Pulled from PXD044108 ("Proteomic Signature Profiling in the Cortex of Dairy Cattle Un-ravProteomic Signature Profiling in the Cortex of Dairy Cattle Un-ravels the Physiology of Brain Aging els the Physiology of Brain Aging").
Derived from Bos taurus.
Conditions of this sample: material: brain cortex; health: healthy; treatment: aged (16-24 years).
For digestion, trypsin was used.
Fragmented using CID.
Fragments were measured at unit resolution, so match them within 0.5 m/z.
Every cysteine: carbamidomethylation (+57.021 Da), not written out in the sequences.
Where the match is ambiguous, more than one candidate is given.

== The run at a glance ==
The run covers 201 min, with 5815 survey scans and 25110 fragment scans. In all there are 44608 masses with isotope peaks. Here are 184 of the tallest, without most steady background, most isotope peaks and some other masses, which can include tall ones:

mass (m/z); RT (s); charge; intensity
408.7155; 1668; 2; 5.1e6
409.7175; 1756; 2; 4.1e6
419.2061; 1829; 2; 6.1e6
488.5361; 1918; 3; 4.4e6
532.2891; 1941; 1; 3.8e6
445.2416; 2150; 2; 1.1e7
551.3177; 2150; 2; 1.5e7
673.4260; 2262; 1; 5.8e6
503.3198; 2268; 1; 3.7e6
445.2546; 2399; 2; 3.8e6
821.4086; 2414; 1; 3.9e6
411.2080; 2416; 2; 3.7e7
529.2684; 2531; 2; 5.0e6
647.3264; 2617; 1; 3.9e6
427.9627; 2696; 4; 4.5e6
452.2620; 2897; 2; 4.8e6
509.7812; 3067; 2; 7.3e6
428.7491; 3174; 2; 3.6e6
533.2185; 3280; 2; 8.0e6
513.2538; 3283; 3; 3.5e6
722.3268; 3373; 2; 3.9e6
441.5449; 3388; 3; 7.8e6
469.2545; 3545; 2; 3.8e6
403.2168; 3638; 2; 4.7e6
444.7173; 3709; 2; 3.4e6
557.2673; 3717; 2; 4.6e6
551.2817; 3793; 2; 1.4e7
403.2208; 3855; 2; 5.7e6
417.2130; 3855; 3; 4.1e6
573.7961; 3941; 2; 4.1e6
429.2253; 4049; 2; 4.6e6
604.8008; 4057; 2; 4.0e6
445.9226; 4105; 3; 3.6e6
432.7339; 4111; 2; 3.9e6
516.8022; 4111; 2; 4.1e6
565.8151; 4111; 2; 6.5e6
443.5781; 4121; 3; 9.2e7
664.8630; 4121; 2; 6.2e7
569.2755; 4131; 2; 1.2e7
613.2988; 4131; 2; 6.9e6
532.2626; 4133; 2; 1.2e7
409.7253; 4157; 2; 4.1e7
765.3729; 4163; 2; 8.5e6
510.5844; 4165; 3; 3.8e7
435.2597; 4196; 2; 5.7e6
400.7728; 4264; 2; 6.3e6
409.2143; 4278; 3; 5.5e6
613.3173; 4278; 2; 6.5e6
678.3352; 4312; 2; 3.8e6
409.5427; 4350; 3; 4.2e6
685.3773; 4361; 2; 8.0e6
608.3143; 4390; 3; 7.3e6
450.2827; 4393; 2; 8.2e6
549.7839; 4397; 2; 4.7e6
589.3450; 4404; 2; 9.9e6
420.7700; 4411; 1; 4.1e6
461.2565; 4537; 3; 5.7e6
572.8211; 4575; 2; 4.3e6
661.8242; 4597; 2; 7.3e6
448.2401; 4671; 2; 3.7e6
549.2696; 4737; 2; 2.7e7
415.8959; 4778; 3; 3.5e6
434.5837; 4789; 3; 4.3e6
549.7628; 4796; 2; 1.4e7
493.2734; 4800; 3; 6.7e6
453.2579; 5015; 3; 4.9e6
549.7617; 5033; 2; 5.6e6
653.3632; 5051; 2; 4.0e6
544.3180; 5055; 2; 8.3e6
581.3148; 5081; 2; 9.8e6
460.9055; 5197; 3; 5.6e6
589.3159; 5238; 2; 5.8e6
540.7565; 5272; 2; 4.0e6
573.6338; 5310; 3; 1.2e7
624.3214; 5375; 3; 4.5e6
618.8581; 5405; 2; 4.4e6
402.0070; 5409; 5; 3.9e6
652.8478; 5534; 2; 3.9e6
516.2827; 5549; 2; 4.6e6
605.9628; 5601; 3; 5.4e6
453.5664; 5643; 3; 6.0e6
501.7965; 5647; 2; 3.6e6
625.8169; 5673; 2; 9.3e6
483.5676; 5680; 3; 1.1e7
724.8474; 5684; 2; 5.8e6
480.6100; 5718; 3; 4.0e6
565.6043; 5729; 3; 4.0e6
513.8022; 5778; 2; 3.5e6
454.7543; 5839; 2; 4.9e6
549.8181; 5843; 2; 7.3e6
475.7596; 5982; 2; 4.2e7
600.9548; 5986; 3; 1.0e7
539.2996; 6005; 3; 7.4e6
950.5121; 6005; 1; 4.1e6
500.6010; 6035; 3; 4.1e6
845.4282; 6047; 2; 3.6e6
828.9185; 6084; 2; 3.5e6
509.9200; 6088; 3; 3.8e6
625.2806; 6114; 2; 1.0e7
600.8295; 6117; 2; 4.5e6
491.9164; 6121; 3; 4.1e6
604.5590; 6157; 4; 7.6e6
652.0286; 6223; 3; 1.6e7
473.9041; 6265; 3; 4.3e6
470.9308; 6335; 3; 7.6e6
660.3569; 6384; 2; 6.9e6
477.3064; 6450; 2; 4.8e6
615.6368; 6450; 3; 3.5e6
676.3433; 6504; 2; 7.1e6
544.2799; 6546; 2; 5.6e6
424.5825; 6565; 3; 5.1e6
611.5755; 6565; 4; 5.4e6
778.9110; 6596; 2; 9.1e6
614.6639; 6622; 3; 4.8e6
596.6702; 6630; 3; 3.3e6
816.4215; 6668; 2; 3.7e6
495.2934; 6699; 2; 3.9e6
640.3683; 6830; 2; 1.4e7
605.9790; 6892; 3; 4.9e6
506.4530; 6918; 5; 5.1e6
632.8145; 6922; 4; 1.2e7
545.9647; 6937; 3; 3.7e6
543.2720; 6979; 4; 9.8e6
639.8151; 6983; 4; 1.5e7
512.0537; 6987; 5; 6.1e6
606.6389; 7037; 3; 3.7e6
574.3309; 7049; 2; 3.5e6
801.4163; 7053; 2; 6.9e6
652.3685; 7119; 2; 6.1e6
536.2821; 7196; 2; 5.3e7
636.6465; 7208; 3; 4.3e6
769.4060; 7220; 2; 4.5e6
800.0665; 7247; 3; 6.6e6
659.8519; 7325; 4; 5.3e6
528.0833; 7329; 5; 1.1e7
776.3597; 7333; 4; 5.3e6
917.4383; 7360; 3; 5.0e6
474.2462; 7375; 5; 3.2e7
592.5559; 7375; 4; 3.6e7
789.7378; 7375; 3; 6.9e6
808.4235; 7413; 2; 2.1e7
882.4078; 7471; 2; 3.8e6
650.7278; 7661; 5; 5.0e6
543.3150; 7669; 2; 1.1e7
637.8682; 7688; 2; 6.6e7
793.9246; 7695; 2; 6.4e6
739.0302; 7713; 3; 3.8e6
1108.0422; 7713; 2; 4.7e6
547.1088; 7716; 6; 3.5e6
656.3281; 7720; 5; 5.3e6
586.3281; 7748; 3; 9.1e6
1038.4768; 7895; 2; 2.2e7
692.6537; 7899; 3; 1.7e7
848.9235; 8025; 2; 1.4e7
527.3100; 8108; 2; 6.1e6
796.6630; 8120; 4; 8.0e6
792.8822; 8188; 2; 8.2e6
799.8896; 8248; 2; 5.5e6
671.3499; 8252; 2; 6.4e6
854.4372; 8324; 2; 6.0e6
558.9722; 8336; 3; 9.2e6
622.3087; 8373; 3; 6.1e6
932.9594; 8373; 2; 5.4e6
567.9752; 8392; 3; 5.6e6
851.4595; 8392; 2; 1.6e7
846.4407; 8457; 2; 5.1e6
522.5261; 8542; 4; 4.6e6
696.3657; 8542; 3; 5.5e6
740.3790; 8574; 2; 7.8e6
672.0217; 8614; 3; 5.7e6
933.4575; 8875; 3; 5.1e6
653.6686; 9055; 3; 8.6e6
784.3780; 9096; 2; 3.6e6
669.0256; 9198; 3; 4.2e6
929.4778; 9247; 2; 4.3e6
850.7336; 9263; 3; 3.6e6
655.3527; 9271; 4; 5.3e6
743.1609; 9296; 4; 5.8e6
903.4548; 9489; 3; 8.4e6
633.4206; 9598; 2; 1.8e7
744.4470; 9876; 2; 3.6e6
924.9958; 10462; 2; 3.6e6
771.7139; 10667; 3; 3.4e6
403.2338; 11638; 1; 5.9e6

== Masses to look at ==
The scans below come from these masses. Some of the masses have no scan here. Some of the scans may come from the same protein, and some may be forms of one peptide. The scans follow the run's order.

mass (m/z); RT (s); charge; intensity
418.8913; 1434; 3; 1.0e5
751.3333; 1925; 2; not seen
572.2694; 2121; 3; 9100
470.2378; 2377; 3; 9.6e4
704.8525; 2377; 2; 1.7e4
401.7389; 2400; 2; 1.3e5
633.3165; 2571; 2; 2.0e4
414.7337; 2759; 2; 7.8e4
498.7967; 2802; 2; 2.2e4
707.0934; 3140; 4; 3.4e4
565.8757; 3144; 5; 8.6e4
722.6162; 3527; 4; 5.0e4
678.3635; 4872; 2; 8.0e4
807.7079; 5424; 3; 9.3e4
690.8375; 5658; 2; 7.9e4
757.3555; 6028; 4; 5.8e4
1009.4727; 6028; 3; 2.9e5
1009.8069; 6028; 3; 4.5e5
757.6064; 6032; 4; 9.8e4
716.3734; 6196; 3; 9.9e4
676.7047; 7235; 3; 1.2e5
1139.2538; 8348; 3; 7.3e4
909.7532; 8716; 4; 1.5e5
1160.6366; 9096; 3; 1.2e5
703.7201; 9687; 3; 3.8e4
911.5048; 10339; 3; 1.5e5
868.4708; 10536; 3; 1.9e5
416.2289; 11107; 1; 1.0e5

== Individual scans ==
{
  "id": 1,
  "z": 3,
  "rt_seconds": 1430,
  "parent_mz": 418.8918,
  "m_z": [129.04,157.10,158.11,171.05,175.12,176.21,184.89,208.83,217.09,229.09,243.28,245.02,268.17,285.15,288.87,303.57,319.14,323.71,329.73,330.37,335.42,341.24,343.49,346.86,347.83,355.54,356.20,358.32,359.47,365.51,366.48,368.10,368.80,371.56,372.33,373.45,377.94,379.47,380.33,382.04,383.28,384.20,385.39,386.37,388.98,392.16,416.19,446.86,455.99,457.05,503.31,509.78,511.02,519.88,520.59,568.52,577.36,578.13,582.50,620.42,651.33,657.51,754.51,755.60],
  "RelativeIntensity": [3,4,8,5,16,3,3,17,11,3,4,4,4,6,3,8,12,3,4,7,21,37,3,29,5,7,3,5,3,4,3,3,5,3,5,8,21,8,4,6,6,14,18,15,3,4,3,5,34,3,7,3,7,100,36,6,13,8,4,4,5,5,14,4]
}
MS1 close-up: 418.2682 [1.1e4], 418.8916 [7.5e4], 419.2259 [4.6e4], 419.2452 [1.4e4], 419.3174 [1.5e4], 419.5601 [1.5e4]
Likeliest peptide: TDKRPPGSPSGR (prob. 99%)
Fragment assignments: y1 +R at 175.12, y3 +SG at 319.14, y4 +P at 416.19, y4++ at 208.83, y5 +S at 503.31, y8 +PPG at 754.51, y8++ at 377.94, y9++ +R at 455.99, y10++ +K at 519.88, y10+++ at 346.86, y11++ +D at 577.36, y11+++ at 385.39, b2 +TD at 217.09, y1-H2O at 157.10, y1-NH3 at 158.11, y8 M+1 at 755.60

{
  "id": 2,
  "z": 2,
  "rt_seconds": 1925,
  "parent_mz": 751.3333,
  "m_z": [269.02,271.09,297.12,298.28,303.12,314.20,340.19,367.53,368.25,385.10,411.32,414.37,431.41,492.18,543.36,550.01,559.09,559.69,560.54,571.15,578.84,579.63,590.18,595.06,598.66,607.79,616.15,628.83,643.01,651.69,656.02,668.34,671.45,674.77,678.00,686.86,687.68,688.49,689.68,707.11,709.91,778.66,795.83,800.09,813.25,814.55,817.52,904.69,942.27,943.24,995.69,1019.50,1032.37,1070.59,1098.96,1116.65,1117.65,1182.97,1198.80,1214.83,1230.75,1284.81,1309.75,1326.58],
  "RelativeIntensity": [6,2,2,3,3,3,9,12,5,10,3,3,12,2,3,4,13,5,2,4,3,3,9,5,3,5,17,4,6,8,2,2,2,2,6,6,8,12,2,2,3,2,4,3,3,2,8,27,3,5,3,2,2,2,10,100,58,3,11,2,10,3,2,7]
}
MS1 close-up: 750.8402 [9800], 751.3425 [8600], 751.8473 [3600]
Likeliest peptide: GAAANPDSEEQQQR isolated at M+1 (prob. 90%)
Fragment assignments: y3 +QQR at 431.41, y5 +EQ at 688.49, y6 +E at 817.52, y7 +S at 904.69, y8 +D at 1019.50, y9 +P at 1116.65, y9++ at 559.09, y10 +N at 1230.75, y10++ at 616.15, y11++ +A at 651.69, b4 at 271.09, b5 +N at 385.10, b11 at 1070.59, b12 +Q at 1198.80, b13 +Q at 1326.58, y3-NH3 at 414.37, y11-NH3 at 1284.81, b5-H2O at 367.53, b5-NH3 at 368.25, b13-NH3 at 1309.75, y5 M+1 at 689.68, y9 M+1 at 1117.65

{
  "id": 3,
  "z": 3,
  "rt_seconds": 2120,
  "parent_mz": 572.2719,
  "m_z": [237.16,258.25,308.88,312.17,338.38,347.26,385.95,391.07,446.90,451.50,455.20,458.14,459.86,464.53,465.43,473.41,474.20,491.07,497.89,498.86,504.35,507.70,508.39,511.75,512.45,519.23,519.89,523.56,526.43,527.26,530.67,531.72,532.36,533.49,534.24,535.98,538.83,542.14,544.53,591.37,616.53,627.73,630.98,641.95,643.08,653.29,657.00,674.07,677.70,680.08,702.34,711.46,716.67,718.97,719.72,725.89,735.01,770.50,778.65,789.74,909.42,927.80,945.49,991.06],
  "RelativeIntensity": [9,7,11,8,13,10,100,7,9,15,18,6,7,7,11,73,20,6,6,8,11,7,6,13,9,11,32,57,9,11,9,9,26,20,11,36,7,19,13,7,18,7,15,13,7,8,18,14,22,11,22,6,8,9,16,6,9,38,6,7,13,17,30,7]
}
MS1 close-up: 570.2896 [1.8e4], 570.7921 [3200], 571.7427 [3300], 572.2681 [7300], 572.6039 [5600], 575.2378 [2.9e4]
Likeliest peptide: GPHHLDNSSPGPGSEAR (prob. 60%)
Fragment assignments: y5 at 519.23, y6 +P at 616.53, y6++ at 308.88, y8 +PG at 770.50, y8++ at 385.95, b9 at 945.49

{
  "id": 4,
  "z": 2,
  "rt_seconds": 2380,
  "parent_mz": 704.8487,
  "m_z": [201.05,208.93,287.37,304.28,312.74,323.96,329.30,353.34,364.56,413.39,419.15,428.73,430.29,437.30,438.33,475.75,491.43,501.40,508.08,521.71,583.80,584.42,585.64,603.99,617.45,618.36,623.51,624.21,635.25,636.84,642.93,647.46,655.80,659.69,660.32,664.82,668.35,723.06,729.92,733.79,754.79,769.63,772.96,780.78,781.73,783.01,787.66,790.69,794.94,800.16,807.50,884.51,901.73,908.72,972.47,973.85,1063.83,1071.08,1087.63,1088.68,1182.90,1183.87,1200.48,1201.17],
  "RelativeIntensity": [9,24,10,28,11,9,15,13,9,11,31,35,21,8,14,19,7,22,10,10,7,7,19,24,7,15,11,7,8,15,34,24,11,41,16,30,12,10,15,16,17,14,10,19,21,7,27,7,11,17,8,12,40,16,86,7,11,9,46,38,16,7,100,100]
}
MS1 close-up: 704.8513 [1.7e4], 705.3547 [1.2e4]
Likeliest peptide: HALDANQGTATGPR (prob. 99%)
Fragment assignments: y3 +GPR at 329.30, y4 +T at 430.29, y5 +A at 501.40, y7 +GT at 659.69, y8 +Q at 787.66, y9 +N at 901.73, y10 +A at 972.47, y11 +D at 1087.63, y12 +L at 1200.48, b4 at 437.30, b8 at 807.50, b9 +T at 908.72, y4-NH3 at 413.39, y6-H2O at 584.42, y9-NH3 at 884.51, b3-H2O at 304.28, b4-H2O at 419.15, b5-NH3 at 491.43, b8-NH3 at 790.69, y11 M+1 at 1088.68

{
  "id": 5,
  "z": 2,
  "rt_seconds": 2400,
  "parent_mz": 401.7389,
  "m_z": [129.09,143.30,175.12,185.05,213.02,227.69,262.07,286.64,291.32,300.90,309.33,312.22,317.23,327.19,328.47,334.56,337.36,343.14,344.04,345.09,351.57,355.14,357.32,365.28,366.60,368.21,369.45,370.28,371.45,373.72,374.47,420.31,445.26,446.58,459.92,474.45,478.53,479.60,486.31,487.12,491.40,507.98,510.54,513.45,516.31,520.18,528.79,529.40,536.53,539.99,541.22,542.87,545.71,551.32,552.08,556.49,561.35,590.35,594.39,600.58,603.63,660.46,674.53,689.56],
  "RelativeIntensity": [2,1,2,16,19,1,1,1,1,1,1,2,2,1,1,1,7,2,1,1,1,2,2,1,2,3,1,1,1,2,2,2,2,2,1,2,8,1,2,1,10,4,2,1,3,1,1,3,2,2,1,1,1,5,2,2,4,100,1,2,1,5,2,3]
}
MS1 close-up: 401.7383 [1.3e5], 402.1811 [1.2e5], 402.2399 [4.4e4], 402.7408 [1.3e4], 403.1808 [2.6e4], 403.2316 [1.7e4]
Likeliest peptide: IVVAEGSK (prob. 98%)
Fragment assignments: y4 at 420.31, y5 +A at 491.40, y6 +V at 590.35, y7 +V at 689.56, b2 +IV at 213.02, b3 +V at 312.22, b6-H2O at 551.32, a2 at 185.05

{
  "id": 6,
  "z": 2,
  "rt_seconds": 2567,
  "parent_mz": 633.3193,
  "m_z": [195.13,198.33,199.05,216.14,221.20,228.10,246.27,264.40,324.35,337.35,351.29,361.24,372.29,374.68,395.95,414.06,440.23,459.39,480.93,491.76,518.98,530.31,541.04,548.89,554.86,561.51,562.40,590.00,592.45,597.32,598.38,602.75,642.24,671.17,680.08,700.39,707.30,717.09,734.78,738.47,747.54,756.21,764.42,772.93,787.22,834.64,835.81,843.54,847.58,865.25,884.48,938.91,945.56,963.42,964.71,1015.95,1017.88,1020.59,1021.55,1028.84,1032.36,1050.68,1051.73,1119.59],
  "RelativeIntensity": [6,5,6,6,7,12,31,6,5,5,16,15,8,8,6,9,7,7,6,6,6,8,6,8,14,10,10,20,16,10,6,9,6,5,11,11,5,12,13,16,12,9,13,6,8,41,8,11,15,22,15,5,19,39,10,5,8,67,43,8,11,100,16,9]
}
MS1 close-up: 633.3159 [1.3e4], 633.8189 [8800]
Likeliest peptide: SKSESDASLDVK (prob. 99%)
Fragment assignments: y2 +VK at 246.27, y3 +D at 361.24, y5 +SL at 561.51, y7 +DA at 747.54, y8 +S at 834.64, y9 +E at 963.42, y10 +S at 1050.68, y11++ +K at 590.00, b2 +SK at 216.14, b10 at 1020.59, b11 +V at 1119.59, y9-H2O at 945.56, b2-H2O at 198.33, b2-NH3 at 199.05, y8 M+1 at 835.81, b10 M+1 at 1021.55, y10 M+1 at 1051.73

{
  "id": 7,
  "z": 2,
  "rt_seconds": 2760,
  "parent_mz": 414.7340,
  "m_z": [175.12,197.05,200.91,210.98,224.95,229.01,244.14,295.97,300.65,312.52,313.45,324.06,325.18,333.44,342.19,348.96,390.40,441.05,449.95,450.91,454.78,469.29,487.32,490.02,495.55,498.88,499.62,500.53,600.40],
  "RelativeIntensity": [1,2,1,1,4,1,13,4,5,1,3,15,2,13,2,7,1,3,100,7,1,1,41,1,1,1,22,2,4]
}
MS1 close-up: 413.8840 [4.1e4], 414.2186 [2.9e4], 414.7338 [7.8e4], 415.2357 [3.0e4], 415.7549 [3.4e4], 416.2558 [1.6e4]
Likeliest peptide: EVLPSQR (prob. 95%)
Fragment assignments: y4 at 487.32, y4++ at 244.14, y5 +L at 600.40, y5++ at 300.65, b3-H2O at 324.06

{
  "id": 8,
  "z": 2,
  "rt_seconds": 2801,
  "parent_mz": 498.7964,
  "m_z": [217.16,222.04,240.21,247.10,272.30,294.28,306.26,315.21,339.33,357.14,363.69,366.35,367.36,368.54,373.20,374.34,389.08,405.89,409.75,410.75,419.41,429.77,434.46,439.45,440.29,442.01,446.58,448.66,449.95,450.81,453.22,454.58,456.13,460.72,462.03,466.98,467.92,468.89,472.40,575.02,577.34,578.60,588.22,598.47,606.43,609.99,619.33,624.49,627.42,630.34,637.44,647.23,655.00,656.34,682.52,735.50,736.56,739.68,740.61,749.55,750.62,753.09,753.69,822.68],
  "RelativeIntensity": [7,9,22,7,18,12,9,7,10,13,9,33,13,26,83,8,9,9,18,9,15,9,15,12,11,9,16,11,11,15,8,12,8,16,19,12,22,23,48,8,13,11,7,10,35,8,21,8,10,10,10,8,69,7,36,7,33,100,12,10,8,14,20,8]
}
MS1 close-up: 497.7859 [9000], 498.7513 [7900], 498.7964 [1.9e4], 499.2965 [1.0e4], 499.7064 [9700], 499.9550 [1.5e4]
Likeliest peptide: EKGPIVTPR (prob. 99%)
Fragment assignments: y2 +PR at 272.30, y3 +T at 373.20, y4 +V at 472.40, y6 +PI at 682.52, y7 +G at 739.68, y8++ +K at 434.46, b3 +EKG at 315.21, b6 +PIV at 624.49, b8 +TP at 822.68, b2-H2O at 240.21, b6-H2O at 606.43, y3 M+1 at 374.34, y7 M+1 at 740.61

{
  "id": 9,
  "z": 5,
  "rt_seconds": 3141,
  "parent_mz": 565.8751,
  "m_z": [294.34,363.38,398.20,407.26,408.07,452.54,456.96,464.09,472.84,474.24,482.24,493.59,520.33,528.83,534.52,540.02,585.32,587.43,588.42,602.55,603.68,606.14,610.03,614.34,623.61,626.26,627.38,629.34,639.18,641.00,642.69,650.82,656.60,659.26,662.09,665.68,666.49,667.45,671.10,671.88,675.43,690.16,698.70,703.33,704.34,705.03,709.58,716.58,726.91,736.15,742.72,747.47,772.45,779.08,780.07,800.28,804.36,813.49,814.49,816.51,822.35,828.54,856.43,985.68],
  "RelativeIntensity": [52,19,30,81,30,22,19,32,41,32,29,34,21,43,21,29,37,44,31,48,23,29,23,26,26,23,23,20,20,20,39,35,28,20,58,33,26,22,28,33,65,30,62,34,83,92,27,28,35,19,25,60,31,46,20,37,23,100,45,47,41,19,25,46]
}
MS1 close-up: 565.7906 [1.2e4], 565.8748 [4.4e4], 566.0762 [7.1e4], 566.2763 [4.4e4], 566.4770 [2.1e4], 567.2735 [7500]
Likeliest peptide: KSEEQIGETHETTKLETAPESHSEK (prob. 99%)
Fragment assignments: y3 +SEK at 363.38, y5 +SH at 587.43, y6 +E at 716.58, y7 +P at 813.49, y9 +TA at 985.68, y14+++ at 520.33, y17+++ +THE at 642.69, b4 at 474.24, b5 +Q at 602.55, b7 +IG at 772.45, b13++ at 736.15, b14++ +K at 800.28, b15++ +L at 856.43, b20+++ at 747.47, b5 M+1 at 603.68, y7 M+1 at 814.49

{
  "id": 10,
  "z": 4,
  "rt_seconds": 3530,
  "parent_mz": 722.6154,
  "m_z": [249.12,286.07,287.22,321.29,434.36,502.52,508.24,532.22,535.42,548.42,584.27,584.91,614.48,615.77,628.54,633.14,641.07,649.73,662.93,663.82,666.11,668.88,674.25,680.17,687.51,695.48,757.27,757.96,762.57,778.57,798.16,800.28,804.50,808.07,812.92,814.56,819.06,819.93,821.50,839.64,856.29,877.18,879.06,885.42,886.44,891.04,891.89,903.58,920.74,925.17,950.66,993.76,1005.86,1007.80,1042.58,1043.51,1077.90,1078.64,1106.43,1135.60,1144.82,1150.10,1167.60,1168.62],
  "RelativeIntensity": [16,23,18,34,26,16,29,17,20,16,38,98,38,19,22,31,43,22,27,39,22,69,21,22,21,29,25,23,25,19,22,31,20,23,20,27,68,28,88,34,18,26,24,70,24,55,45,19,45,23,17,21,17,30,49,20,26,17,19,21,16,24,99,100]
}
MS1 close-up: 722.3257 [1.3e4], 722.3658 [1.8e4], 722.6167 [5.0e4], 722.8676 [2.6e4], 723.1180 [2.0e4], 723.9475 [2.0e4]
Likeliest peptide: SESEGKDAPSEETQ[Deamidated]STQKQPKPSLGIK (prob. 45%); else SESEGKDAPSEETQSTQKQPKPSLGIK isolated at M+1 (prob. 25%); else SESEGKDAPSEETQSTQ[Deamidated]KQPKPSLGIK (prob. 20%); else SESEGKDAPSEETQSTQKQ[Deamidated]PKPSLGIK (prob. 10%)
Fragment assignments (first sequence): y6 at 614.48, y8 +PK at 839.64, y15++ at 821.50, y19++ at 1042.58, y19+++ at 695.48, y21++ +DA at 1135.60, y22+++ +K at 800.28, y23+++ +G at 819.06, b8 at 804.50, b13++ at 674.25, b18+++ at 641.07, b3-H2O at 286.07, y10++ or y15+++ at 548.42, y17++ or y9-NH3 at 950.66

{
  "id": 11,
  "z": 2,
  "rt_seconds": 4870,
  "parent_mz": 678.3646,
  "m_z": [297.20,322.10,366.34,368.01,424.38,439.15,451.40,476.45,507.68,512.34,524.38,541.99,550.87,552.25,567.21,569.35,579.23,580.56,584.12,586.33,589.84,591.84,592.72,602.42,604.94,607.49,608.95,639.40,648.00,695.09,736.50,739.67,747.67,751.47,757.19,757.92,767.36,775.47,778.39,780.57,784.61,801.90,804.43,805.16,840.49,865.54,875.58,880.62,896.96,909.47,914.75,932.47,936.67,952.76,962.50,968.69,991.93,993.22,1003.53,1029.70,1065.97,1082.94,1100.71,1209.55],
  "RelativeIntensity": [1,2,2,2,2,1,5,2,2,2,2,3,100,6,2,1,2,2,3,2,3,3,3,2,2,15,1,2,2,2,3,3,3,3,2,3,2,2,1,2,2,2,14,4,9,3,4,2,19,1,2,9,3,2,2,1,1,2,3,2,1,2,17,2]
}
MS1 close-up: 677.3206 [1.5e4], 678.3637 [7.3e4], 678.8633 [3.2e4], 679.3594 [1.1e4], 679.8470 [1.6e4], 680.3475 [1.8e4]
Likeliest peptide: AALPAGAGASLEEAK (prob. 99%)
Fragment assignments: y8 at 804.43, y9 +A at 875.58, y10 +G at 932.47, y11 +A at 1003.53, y12 +P at 1100.71, y12++ at 550.87, y13++ +L at 607.49, b7 at 552.25, b10 +GAS at 767.36

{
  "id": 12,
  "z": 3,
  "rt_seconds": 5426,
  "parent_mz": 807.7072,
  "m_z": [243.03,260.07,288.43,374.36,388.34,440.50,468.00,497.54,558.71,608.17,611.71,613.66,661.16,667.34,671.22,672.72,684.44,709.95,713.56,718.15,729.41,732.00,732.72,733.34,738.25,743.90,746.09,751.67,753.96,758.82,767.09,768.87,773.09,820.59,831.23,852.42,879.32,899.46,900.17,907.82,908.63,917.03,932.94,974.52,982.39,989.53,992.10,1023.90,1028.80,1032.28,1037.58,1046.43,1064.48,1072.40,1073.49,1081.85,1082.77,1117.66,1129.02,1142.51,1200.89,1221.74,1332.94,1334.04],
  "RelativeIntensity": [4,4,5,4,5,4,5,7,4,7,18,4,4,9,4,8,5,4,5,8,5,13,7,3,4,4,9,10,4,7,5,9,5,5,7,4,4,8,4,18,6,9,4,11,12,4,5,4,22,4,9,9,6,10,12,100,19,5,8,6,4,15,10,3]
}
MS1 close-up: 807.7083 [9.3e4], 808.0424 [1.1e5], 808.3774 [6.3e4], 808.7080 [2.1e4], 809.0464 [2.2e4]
Likeliest peptide: MQAQMQLQLQGGDGDSGVHGQHV (prob. 99%)
Fragment assignments: y7 at 733.34, y15++ at 732.00, y17++ +LQ at 852.42, y20++ +QMQ at 1046.43, y21++ +A at 1081.85, b2 +MQ at 260.07, b6 at 718.15, b7 +L at 831.23, b9 +QL at 1072.40, b14++ at 743.90, b22+++ at 768.87, b2-NH3 at 243.03, y13++ or y18+++ at 611.71, y18-NH3++ or y18-H2O++ at 907.82, b19-H2O++ or y19++ at 982.39

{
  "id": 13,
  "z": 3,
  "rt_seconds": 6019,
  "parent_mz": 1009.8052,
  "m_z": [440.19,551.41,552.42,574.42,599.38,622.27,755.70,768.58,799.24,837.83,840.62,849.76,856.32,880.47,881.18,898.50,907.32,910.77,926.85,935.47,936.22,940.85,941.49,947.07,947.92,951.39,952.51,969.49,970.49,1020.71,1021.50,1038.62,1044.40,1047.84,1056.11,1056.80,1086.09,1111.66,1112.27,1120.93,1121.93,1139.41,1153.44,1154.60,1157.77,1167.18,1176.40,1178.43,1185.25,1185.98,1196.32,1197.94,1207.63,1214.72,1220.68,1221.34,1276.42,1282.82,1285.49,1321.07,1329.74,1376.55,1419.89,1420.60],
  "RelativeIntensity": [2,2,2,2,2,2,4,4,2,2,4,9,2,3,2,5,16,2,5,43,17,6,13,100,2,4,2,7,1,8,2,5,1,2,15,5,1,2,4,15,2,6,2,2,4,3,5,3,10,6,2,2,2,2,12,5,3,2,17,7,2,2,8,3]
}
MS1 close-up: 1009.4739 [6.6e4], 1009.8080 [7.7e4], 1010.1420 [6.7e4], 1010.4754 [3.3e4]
Likeliest peptide: STPTAEAEEAGIGDTSNLEDQAAGHVTQAR isolated at M+1 (prob. 50%); else STPTAEAEEAGIGDTSN[Deamidated]LEDQAAGHVTQAR (prob. 35%)
Fragment assignments (first sequence): y7 at 768.58, y10 +QAA at 1038.62, y11 +D at 1153.44, y15++ at 799.24, y16++ +T at 849.76, y17++ +D at 907.32, y18++ +G at 935.47, y20++ +GI at 1020.71, y21++ +A at 1056.11, y23++ +EE at 1185.25, y24++ +A at 1220.68, y25++ +E at 1285.49, y28++ +PTA at 1419.89, y28+++ at 947.07, b13 at 1214.72, b10-H2O at 969.49, y22++ or b23-H2O++ at 1120.93, b10-H2O M+1 at 970.49, y11 M+1 at 1154.60

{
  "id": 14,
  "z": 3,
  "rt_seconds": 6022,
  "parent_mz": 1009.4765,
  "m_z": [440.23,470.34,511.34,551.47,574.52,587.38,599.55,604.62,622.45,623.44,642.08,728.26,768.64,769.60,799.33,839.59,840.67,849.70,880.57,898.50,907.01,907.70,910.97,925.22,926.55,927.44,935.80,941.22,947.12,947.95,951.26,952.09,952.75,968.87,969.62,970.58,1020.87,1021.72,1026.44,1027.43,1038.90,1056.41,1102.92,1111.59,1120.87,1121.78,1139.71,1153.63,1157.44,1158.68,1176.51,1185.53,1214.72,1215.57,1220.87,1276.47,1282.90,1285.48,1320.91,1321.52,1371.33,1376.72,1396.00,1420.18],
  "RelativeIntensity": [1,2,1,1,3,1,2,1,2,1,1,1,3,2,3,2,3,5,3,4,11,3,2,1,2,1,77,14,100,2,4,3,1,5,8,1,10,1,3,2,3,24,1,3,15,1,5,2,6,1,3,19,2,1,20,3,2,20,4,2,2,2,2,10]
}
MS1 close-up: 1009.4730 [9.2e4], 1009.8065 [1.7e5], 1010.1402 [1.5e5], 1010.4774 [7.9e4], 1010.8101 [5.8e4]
Likeliest peptide: STPTAEAEEAGIGDTSNLEDQAAGHVTQAR (prob. 99%)
Fragment assignments: y5 at 574.52, y7 +GH at 768.64, y8 +A at 839.59, y10 +QA at 1038.90, y12 +ED at 1282.90, y15++ +SNL at 799.33, y16++ +T at 849.70, y17++ +D at 907.01, y18++ +G at 935.80, y20++ +GI at 1020.87, y21++ +A at 1056.41, y22++ +E at 1120.87, y23++ +E at 1185.53, y24++ +A at 1220.87, y25++ +E at 1285.48, y26++ +A at 1320.91, y27++ +T at 1371.33, y28+++ +P at 947.12, y16-H2O++ at 840.67, b10-H2O at 969.62, b12-H2O at 1139.71, y7 M+1 at 769.60, b10-H2O M+1 at 970.58

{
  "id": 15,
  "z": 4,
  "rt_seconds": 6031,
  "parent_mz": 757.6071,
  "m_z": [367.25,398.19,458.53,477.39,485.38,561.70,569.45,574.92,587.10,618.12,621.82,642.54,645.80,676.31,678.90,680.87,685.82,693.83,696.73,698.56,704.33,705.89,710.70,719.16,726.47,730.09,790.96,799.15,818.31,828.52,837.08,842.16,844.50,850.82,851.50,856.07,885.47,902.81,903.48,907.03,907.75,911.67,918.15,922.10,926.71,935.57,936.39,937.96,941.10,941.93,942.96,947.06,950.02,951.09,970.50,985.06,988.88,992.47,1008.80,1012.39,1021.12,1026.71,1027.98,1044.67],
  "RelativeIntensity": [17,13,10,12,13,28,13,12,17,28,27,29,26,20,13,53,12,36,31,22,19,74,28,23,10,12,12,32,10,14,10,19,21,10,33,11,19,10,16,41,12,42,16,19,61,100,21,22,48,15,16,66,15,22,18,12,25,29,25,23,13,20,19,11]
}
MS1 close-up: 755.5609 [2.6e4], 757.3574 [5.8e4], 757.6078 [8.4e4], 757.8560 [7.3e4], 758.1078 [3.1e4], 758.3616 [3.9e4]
Likeliest peptide: STPTAEAEEAGIGDTSNLEDQAAGHVTQAR isolated at M+1 (prob. 65%); else STPTAEAEEAGIGDTSN[Deamidated]LEDQAAGHVTQAR (prob. 5%); else STPTAEAEEAGIGDTSNLEDQAAGHVTQ[Deamidated]AR (prob. 5%)
Fragment assignments (first sequence): y15++ at 799.15, y17++ +DT at 907.03, y18++ +G at 935.57, y20+++ +GI at 680.87, y28+++ at 947.06

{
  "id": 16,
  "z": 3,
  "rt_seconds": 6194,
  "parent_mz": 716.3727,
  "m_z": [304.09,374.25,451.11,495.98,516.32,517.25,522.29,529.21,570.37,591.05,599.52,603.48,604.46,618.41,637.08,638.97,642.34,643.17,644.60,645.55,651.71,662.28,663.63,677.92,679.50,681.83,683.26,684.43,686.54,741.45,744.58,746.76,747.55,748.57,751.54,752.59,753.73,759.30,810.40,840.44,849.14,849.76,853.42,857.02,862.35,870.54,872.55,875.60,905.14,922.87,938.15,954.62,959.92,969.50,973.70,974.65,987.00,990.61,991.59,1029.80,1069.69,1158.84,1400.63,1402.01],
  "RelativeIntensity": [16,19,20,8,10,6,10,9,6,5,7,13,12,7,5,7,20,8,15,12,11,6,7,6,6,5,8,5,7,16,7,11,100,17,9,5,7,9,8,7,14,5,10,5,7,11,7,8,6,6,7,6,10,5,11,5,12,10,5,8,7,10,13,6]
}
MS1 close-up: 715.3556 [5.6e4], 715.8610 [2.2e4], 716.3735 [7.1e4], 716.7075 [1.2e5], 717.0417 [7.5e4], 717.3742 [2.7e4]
Likeliest peptide: KTSLVIVESAEDQPQAFER (prob. 99%)
Fragment assignments: y2 +ER at 304.09, y3 +F at 451.11, y4 +A at 522.29, y6 +PQ at 747.55, y6++ at 374.25, y7 +Q at 875.60, y8 +D at 990.61, y8++ at 495.98, y17++ at 959.92, b5 at 529.21, b6 +I at 642.34, b7 +V at 741.45, b8 +E at 870.54, b12++ at 637.08, b13 +Q at 1400.63, b16++ +PQA at 849.14, b18++ +FE at 987.00, b8-NH3 at 853.42, b11-H2O++ at 570.37, b6 M+1 at 643.17, y6 M+1 at 748.57, y8 M+1 at 991.59

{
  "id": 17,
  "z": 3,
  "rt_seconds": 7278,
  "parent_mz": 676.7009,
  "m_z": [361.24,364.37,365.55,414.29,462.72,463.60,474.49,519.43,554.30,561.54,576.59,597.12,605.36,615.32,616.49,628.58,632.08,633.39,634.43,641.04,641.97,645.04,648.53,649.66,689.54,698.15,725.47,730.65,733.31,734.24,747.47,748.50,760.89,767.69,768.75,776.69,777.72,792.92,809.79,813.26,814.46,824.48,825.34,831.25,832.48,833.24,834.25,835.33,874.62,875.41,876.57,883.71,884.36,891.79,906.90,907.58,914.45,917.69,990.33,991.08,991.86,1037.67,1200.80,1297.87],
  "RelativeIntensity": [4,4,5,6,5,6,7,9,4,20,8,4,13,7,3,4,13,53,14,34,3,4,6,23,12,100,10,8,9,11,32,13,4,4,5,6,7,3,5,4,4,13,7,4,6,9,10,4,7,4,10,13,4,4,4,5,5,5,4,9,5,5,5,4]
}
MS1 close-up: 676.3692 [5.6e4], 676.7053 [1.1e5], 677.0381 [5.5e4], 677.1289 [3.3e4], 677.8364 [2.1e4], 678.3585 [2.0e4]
Likeliest peptide: LHLPTAPPPLNEGESLVSR isolated at M+1 (prob. 80%); else LHLPTAPPPLN[Deamidated]EGESLVSR (prob. 10%)
Fragment assignments (first sequence): y3 +VSR at 361.24, y4 +L at 474.49, y5 +S at 561.54, y7 +GE at 747.47, y8 +E at 876.57, y11 +PLN at 1200.80, y12 +P at 1297.87, y12++ at 649.66, y13++ +P at 698.15, y14++ +A at 733.31, y16++ +PT at 832.48, b3 +LHL at 364.37, b6 +PTA at 633.39, b7 +P at 730.65, b10 +PPL at 1037.67, b10++ at 519.43, b11++ +N at 576.59, b12++ +E at 641.04, b14++ +GE at 734.24, b15++ +S at 777.72, b16++ +L at 834.25, b17++ +V at 883.71, b12-H2O++ at 632.08, b6 M+1 at 634.43, y7 M+1 at 748.50

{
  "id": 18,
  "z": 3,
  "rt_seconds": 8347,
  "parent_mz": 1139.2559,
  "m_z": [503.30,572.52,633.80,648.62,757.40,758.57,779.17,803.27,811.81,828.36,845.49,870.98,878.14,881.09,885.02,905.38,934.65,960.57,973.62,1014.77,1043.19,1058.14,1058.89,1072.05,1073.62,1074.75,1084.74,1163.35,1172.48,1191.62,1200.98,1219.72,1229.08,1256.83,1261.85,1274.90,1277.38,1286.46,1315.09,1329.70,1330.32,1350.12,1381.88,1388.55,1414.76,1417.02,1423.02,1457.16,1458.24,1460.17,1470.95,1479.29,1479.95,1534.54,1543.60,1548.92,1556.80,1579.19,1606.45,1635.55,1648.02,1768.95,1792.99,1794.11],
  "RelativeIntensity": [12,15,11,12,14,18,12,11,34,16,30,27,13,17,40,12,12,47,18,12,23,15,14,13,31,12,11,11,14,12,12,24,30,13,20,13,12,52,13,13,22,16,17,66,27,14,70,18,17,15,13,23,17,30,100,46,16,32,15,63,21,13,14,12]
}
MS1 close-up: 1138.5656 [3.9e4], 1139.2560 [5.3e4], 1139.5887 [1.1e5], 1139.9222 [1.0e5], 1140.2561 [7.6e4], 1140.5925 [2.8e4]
Likeliest peptide: LQAEGHLCPSPAPVVVIVCGGNSIDSGELQALK (prob. 99%)
Fragment assignments: y5 at 572.52, y7 +GE at 758.57, y8 +S at 845.49, y9 +D at 960.57, y10 +I at 1073.62, y12 +NS at 1274.90, y14 +GG at 1388.55, y15 +C at 1548.92, y16 +V at 1648.02, y17++ +I at 881.09, y28+++ at 973.62, b12 at 1261.85, b15 +PVV at 1556.80, b15++ at 779.17, b17 +VI at 1768.95, b17++ at 885.02, b18++ +V at 934.65, b19++ +C at 1014.77, b20++ +G at 1043.19, b24++ at 1229.08, b25++ +D at 1286.46, b26++ +S at 1329.70, b28++ +GE at 1423.02, b30++ +LQ at 1543.60, b31++ +A at 1579.19, b32++ +L at 1635.55, y12-H2O at 1256.83, b23-H2O++ at 1163.35, b24-H2O++ at 1219.72, b25-H2O++ at 1277.38, b30-H2O++ at 1534.54, y10 M+1 at 1074.75

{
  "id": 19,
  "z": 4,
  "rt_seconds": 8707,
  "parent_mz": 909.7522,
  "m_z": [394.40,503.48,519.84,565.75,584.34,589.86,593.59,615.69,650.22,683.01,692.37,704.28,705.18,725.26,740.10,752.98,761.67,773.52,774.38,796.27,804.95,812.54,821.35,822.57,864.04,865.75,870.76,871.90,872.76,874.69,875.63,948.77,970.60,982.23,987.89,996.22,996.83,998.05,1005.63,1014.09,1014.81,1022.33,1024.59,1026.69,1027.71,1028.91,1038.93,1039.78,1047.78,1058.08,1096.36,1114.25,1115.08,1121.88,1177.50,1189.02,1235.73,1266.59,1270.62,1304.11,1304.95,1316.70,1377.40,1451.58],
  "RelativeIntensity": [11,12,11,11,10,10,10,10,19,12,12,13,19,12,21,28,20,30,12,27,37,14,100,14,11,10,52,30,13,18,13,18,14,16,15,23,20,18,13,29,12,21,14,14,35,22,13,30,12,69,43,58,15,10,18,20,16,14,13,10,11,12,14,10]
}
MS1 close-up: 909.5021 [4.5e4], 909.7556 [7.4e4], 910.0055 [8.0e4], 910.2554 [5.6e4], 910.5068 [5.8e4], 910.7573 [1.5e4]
Likeliest peptide: IKQDSNLIGPEGGVLSSTVVPQVQAVFPEGALTKR isolated at M+1 (prob. 65%); else IKQDSNLIGPEGGVLSSTVVPQ[Deamidated]VQAVFPEGALTKR (prob. 15%)
Fragment assignments (first sequence): y12 at 1316.70, y15++ +PQV at 821.35, y16++ +V at 870.76, y18++ +TV at 970.60, y19++ +S at 1014.09, y20++ +S at 1058.08, y21++ +L at 1114.25, b15++ at 761.67, b16++ +S at 804.95, b19++ +STV at 948.77

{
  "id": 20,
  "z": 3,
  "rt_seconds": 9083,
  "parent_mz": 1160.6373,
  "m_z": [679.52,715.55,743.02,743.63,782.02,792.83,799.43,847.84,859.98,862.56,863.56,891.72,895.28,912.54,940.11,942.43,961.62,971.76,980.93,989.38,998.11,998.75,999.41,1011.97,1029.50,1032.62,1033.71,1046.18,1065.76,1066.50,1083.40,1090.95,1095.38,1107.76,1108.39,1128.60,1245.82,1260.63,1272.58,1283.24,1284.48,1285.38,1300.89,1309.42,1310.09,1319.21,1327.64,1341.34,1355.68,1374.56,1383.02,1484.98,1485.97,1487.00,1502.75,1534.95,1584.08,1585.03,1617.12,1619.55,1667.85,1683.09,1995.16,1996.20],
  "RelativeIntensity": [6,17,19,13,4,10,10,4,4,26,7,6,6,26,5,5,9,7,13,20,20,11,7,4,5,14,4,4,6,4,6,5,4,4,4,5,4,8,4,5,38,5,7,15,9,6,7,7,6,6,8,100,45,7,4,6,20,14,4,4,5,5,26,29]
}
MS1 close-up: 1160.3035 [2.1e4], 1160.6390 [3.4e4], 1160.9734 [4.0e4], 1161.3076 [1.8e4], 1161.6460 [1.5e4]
Likeliest peptide: IKQDSNLIGPEGGVLSSTVVPQVQAVFPEGALTK isolated at M+1 (prob. 50%); else IKQDSNLIGPEGGVLSSTVVPQVQ[Deamidated]AVFPEGALTK (prob. 30%); else IKQDSNLIGPEGGVLSSTVVPQ[Deamidated]VQAVFPEGALTK (prob. 5%)
Fragment assignments (first sequence): y7 at 715.55, y8 +F at 862.56, y9 +V at 961.62, y10 +A at 1032.62, y14 at 1484.98, y14++ at 743.02, y15 +V at 1584.08, y15++ at 792.83, y16 +V at 1683.09, y26++ at 1284.48, y32++ at 1619.55, b7 at 799.43, b8 +I at 912.54, b10 +GP at 1066.50, b20 at 1995.16, b20++ at 998.11, b26++ at 1309.42, b27++ +F at 1383.02, b20-H2O++ at 989.38, y8 M+1 at 863.56, y10 M+1 at 1033.71, y14 M+1 at 1485.97, y15 M+1 at 1585.03, b20 M+1 at 1996.20

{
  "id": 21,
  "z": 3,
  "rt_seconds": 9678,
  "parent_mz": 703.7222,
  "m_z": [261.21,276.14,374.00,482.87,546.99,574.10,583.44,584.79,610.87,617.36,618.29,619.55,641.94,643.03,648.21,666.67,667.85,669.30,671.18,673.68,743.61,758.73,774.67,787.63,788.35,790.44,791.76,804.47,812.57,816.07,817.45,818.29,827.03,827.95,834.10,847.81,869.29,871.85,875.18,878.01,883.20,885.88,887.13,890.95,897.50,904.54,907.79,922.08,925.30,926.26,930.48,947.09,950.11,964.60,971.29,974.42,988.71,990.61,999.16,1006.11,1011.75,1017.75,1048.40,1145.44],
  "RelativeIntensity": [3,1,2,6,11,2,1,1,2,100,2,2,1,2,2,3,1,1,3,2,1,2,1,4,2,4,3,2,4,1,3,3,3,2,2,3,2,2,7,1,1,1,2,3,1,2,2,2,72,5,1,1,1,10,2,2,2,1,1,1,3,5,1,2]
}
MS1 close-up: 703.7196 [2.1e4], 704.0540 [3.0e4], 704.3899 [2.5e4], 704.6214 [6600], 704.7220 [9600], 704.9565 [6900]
Likeliest peptide: LFPVAYNLVKPFLSEDTR (prob. 90%)
Fragment assignments: y8 at 964.60, y8++ at 482.87, y9++ +K at 546.99, y13++ at 791.76, y14++ +A at 827.03, y16++ +PV at 925.30, y16+++ at 617.36, b2 +LF at 261.21, b9 at 1017.75

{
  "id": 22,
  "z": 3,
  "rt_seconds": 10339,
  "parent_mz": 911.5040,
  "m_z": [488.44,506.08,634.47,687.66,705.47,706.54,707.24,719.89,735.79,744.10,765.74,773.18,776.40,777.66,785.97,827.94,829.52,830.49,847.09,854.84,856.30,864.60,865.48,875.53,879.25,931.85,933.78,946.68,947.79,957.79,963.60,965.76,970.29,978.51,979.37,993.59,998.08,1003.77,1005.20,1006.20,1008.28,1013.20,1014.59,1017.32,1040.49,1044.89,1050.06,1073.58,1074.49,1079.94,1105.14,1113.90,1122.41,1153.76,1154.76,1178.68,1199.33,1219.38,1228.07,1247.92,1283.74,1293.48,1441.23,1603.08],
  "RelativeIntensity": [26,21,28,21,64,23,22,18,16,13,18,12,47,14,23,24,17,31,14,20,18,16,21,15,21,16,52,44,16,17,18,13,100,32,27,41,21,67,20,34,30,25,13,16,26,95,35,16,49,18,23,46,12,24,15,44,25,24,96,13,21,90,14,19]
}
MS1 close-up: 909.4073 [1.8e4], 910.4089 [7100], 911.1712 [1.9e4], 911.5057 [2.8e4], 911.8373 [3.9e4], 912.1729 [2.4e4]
Likeliest peptide: KLAYVAAGDLAPIN[Deamidated]AFIGGLAAQEVMK (prob. 80%); else KLAYVAAGDLAPINAFIGGLAAQEVMK isolated at M+1 (prob. 5%)
Fragment assignments (first sequence): y5 at 634.47, y6 +A at 705.47, y7 +A at 776.40, y9 +GL at 946.68, y10 +G at 1003.77, y16++ at 830.49, y22++ at 1079.94, b11 at 1073.58, b13 +PI at 1283.74, b15++ +N[Deamidated]A at 735.79, b17++ +FI at 865.48, b21++ at 1014.59, b22++ +A at 1050.06, b24++ +QE at 1178.68, b25++ +V at 1228.07, y4-H2O at 488.44, y15-H2O++ at 773.18, b12-NH3 at 1153.76, b20-H2O++ at 970.29, b25-H2O++ at 1219.38, y6 M+1 at 706.54, y9 M+1 at 947.79, b12-NH3 M+1 at 1154.76

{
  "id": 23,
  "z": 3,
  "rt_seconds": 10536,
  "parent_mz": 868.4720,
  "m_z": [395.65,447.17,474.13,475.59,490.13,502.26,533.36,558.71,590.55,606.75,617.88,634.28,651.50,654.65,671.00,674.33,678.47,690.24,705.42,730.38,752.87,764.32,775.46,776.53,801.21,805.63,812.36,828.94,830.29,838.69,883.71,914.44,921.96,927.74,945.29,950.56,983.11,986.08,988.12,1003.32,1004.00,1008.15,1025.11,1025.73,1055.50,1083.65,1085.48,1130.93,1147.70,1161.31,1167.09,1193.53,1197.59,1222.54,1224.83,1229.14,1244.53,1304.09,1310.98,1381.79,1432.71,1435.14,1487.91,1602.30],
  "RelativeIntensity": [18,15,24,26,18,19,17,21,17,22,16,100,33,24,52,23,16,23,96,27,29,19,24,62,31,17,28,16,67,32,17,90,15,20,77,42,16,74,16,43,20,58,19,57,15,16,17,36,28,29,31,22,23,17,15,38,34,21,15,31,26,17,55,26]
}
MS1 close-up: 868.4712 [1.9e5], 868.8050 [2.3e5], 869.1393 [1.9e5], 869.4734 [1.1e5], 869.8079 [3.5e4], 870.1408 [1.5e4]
Likeliest peptide: LAYVAAGDLAPINAFIGGLAAQEVMK (prob. 90%)
Fragment assignments: y5 at 634.28, y6 +A at 705.42, y7 +A at 776.53, y10 +GGL at 1003.32, y10++ at 502.26, y16++ at 830.29, y18++ +LA at 921.96, y20++ +GD at 1008.15, b4 at 447.17, b10 at 945.29, b14++ at 671.00, b15 +F at 1487.91, b16++ +I at 801.21, b19++ +GGL at 914.44, b25++ at 1229.14

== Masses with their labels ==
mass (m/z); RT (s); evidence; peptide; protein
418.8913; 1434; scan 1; TDKRPPGSPSGR; ANK2
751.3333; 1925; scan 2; GAAANPDSEEQQQR isolated at M+1; TLN1
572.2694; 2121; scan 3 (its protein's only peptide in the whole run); GPHHLDNSSPGPGSEAR (uncertain); ATXN2L, if the peptide is right (rests on one peptide)
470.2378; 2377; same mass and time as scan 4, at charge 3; HALDANQGTATGPR; PDHX
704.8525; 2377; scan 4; HALDANQGTATGPR; PDHX
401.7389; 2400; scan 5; IVVAEGSK; PDHX
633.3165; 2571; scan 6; SKSESDASLDVK; ANK2
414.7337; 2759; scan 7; EVLPSQR; SEC14L2
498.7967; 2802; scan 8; EKGPIVTPR; ANK2
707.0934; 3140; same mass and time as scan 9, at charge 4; KSEEQIGETHETTKLETAPESHSEK; ANK2
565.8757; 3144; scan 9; KSEEQIGETHETTKLETAPESHSEK; ANK2
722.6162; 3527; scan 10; SESEGKDAPSEETQ[Deamidated]STQKQPKPSLGIK (modification uncertain); ANK2
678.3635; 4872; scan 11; AALPAGAGASLEEAK; AMPH
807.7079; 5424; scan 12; MQAQMQLQLQGGDGDSGVHGQHV; SEPTIN2
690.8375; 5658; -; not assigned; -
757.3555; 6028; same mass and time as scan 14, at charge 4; STPTAEAEEAGIGDTSNLEDQAAGHVTQAR; a variant or close relative of MAPT
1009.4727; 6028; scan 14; STPTAEAEEAGIGDTSNLEDQAAGHVTQAR; a variant or close relative of MAPT
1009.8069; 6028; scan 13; STPTAEAEEAGIGDTSNLEDQAAGHVTQAR isolated at M+1 (uncertain); a variant or close relative of MAPT
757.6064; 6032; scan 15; STPTAEAEEAGIGDTSNLEDQAAGHVTQAR isolated at M+1 (uncertain); a variant or close relative of MAPT, if the peptide is right
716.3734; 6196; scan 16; KTSLVIVESAEDQPQAFER; ANK2
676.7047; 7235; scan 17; LHLPTAPPPLNEGESLVSR isolated at M+1 (uncertain); ANK2
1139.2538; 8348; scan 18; LQAEGHLCPSPAPVVVIVCGGNSIDSGELQALK; SDSL
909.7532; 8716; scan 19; IKQDSNLIGPEGGVLSSTVVPQVQAVFPEGALTKR isolated at M+1 (uncertain); ANK2, if the peptide is right
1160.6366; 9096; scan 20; IKQDSNLIGPEGGVLSSTVVPQVQAVFPEGALTK isolated at M+1 (modification uncertain); ANK2
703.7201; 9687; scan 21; LFPVAYNLVKPFLSEDTR; SEC14L2
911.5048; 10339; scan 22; KLAYVAAGDLAPIN[Deamidated]AFIGGLAAQEVMK (uncertain); UBA1
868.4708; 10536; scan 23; LAYVAAGDLAPINAFIGGLAAQEVMK; UBA1
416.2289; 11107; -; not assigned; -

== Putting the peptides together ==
- Scans 1, 6, 8, 9, 10, 16, 17 and 20: 8 peptides of Ankyrin 2 (ANK2, A0AAA9T728). These scans cover residues 1091-1109, 1204-1237, 1722-1748, 1958-1969, 2080-2088, 2301-2325, 3433-3444 and 3886-3904 of its 4179 residues. Scan 19 may belong here too.
- Scans 4 and 5: 2 peptides of Pyruvate dehydrogenase protein X component (PDHX, P22439). These scans cover residues 113-120 and 195-208 of its 501 residues.
- Scans 7 and 21: 2 peptides of SEC14-like protein 2 (SEC14L2, P58875). These scans cover residues 197-214 and 335-341 of its 403 residues.
- Scans 22 and 23: 2 peptides of Ubiquitin-like modifier-activating enzyme 1 (UBA1, A3KMV5). These scans cover residues 385-411 of its 1058 residues.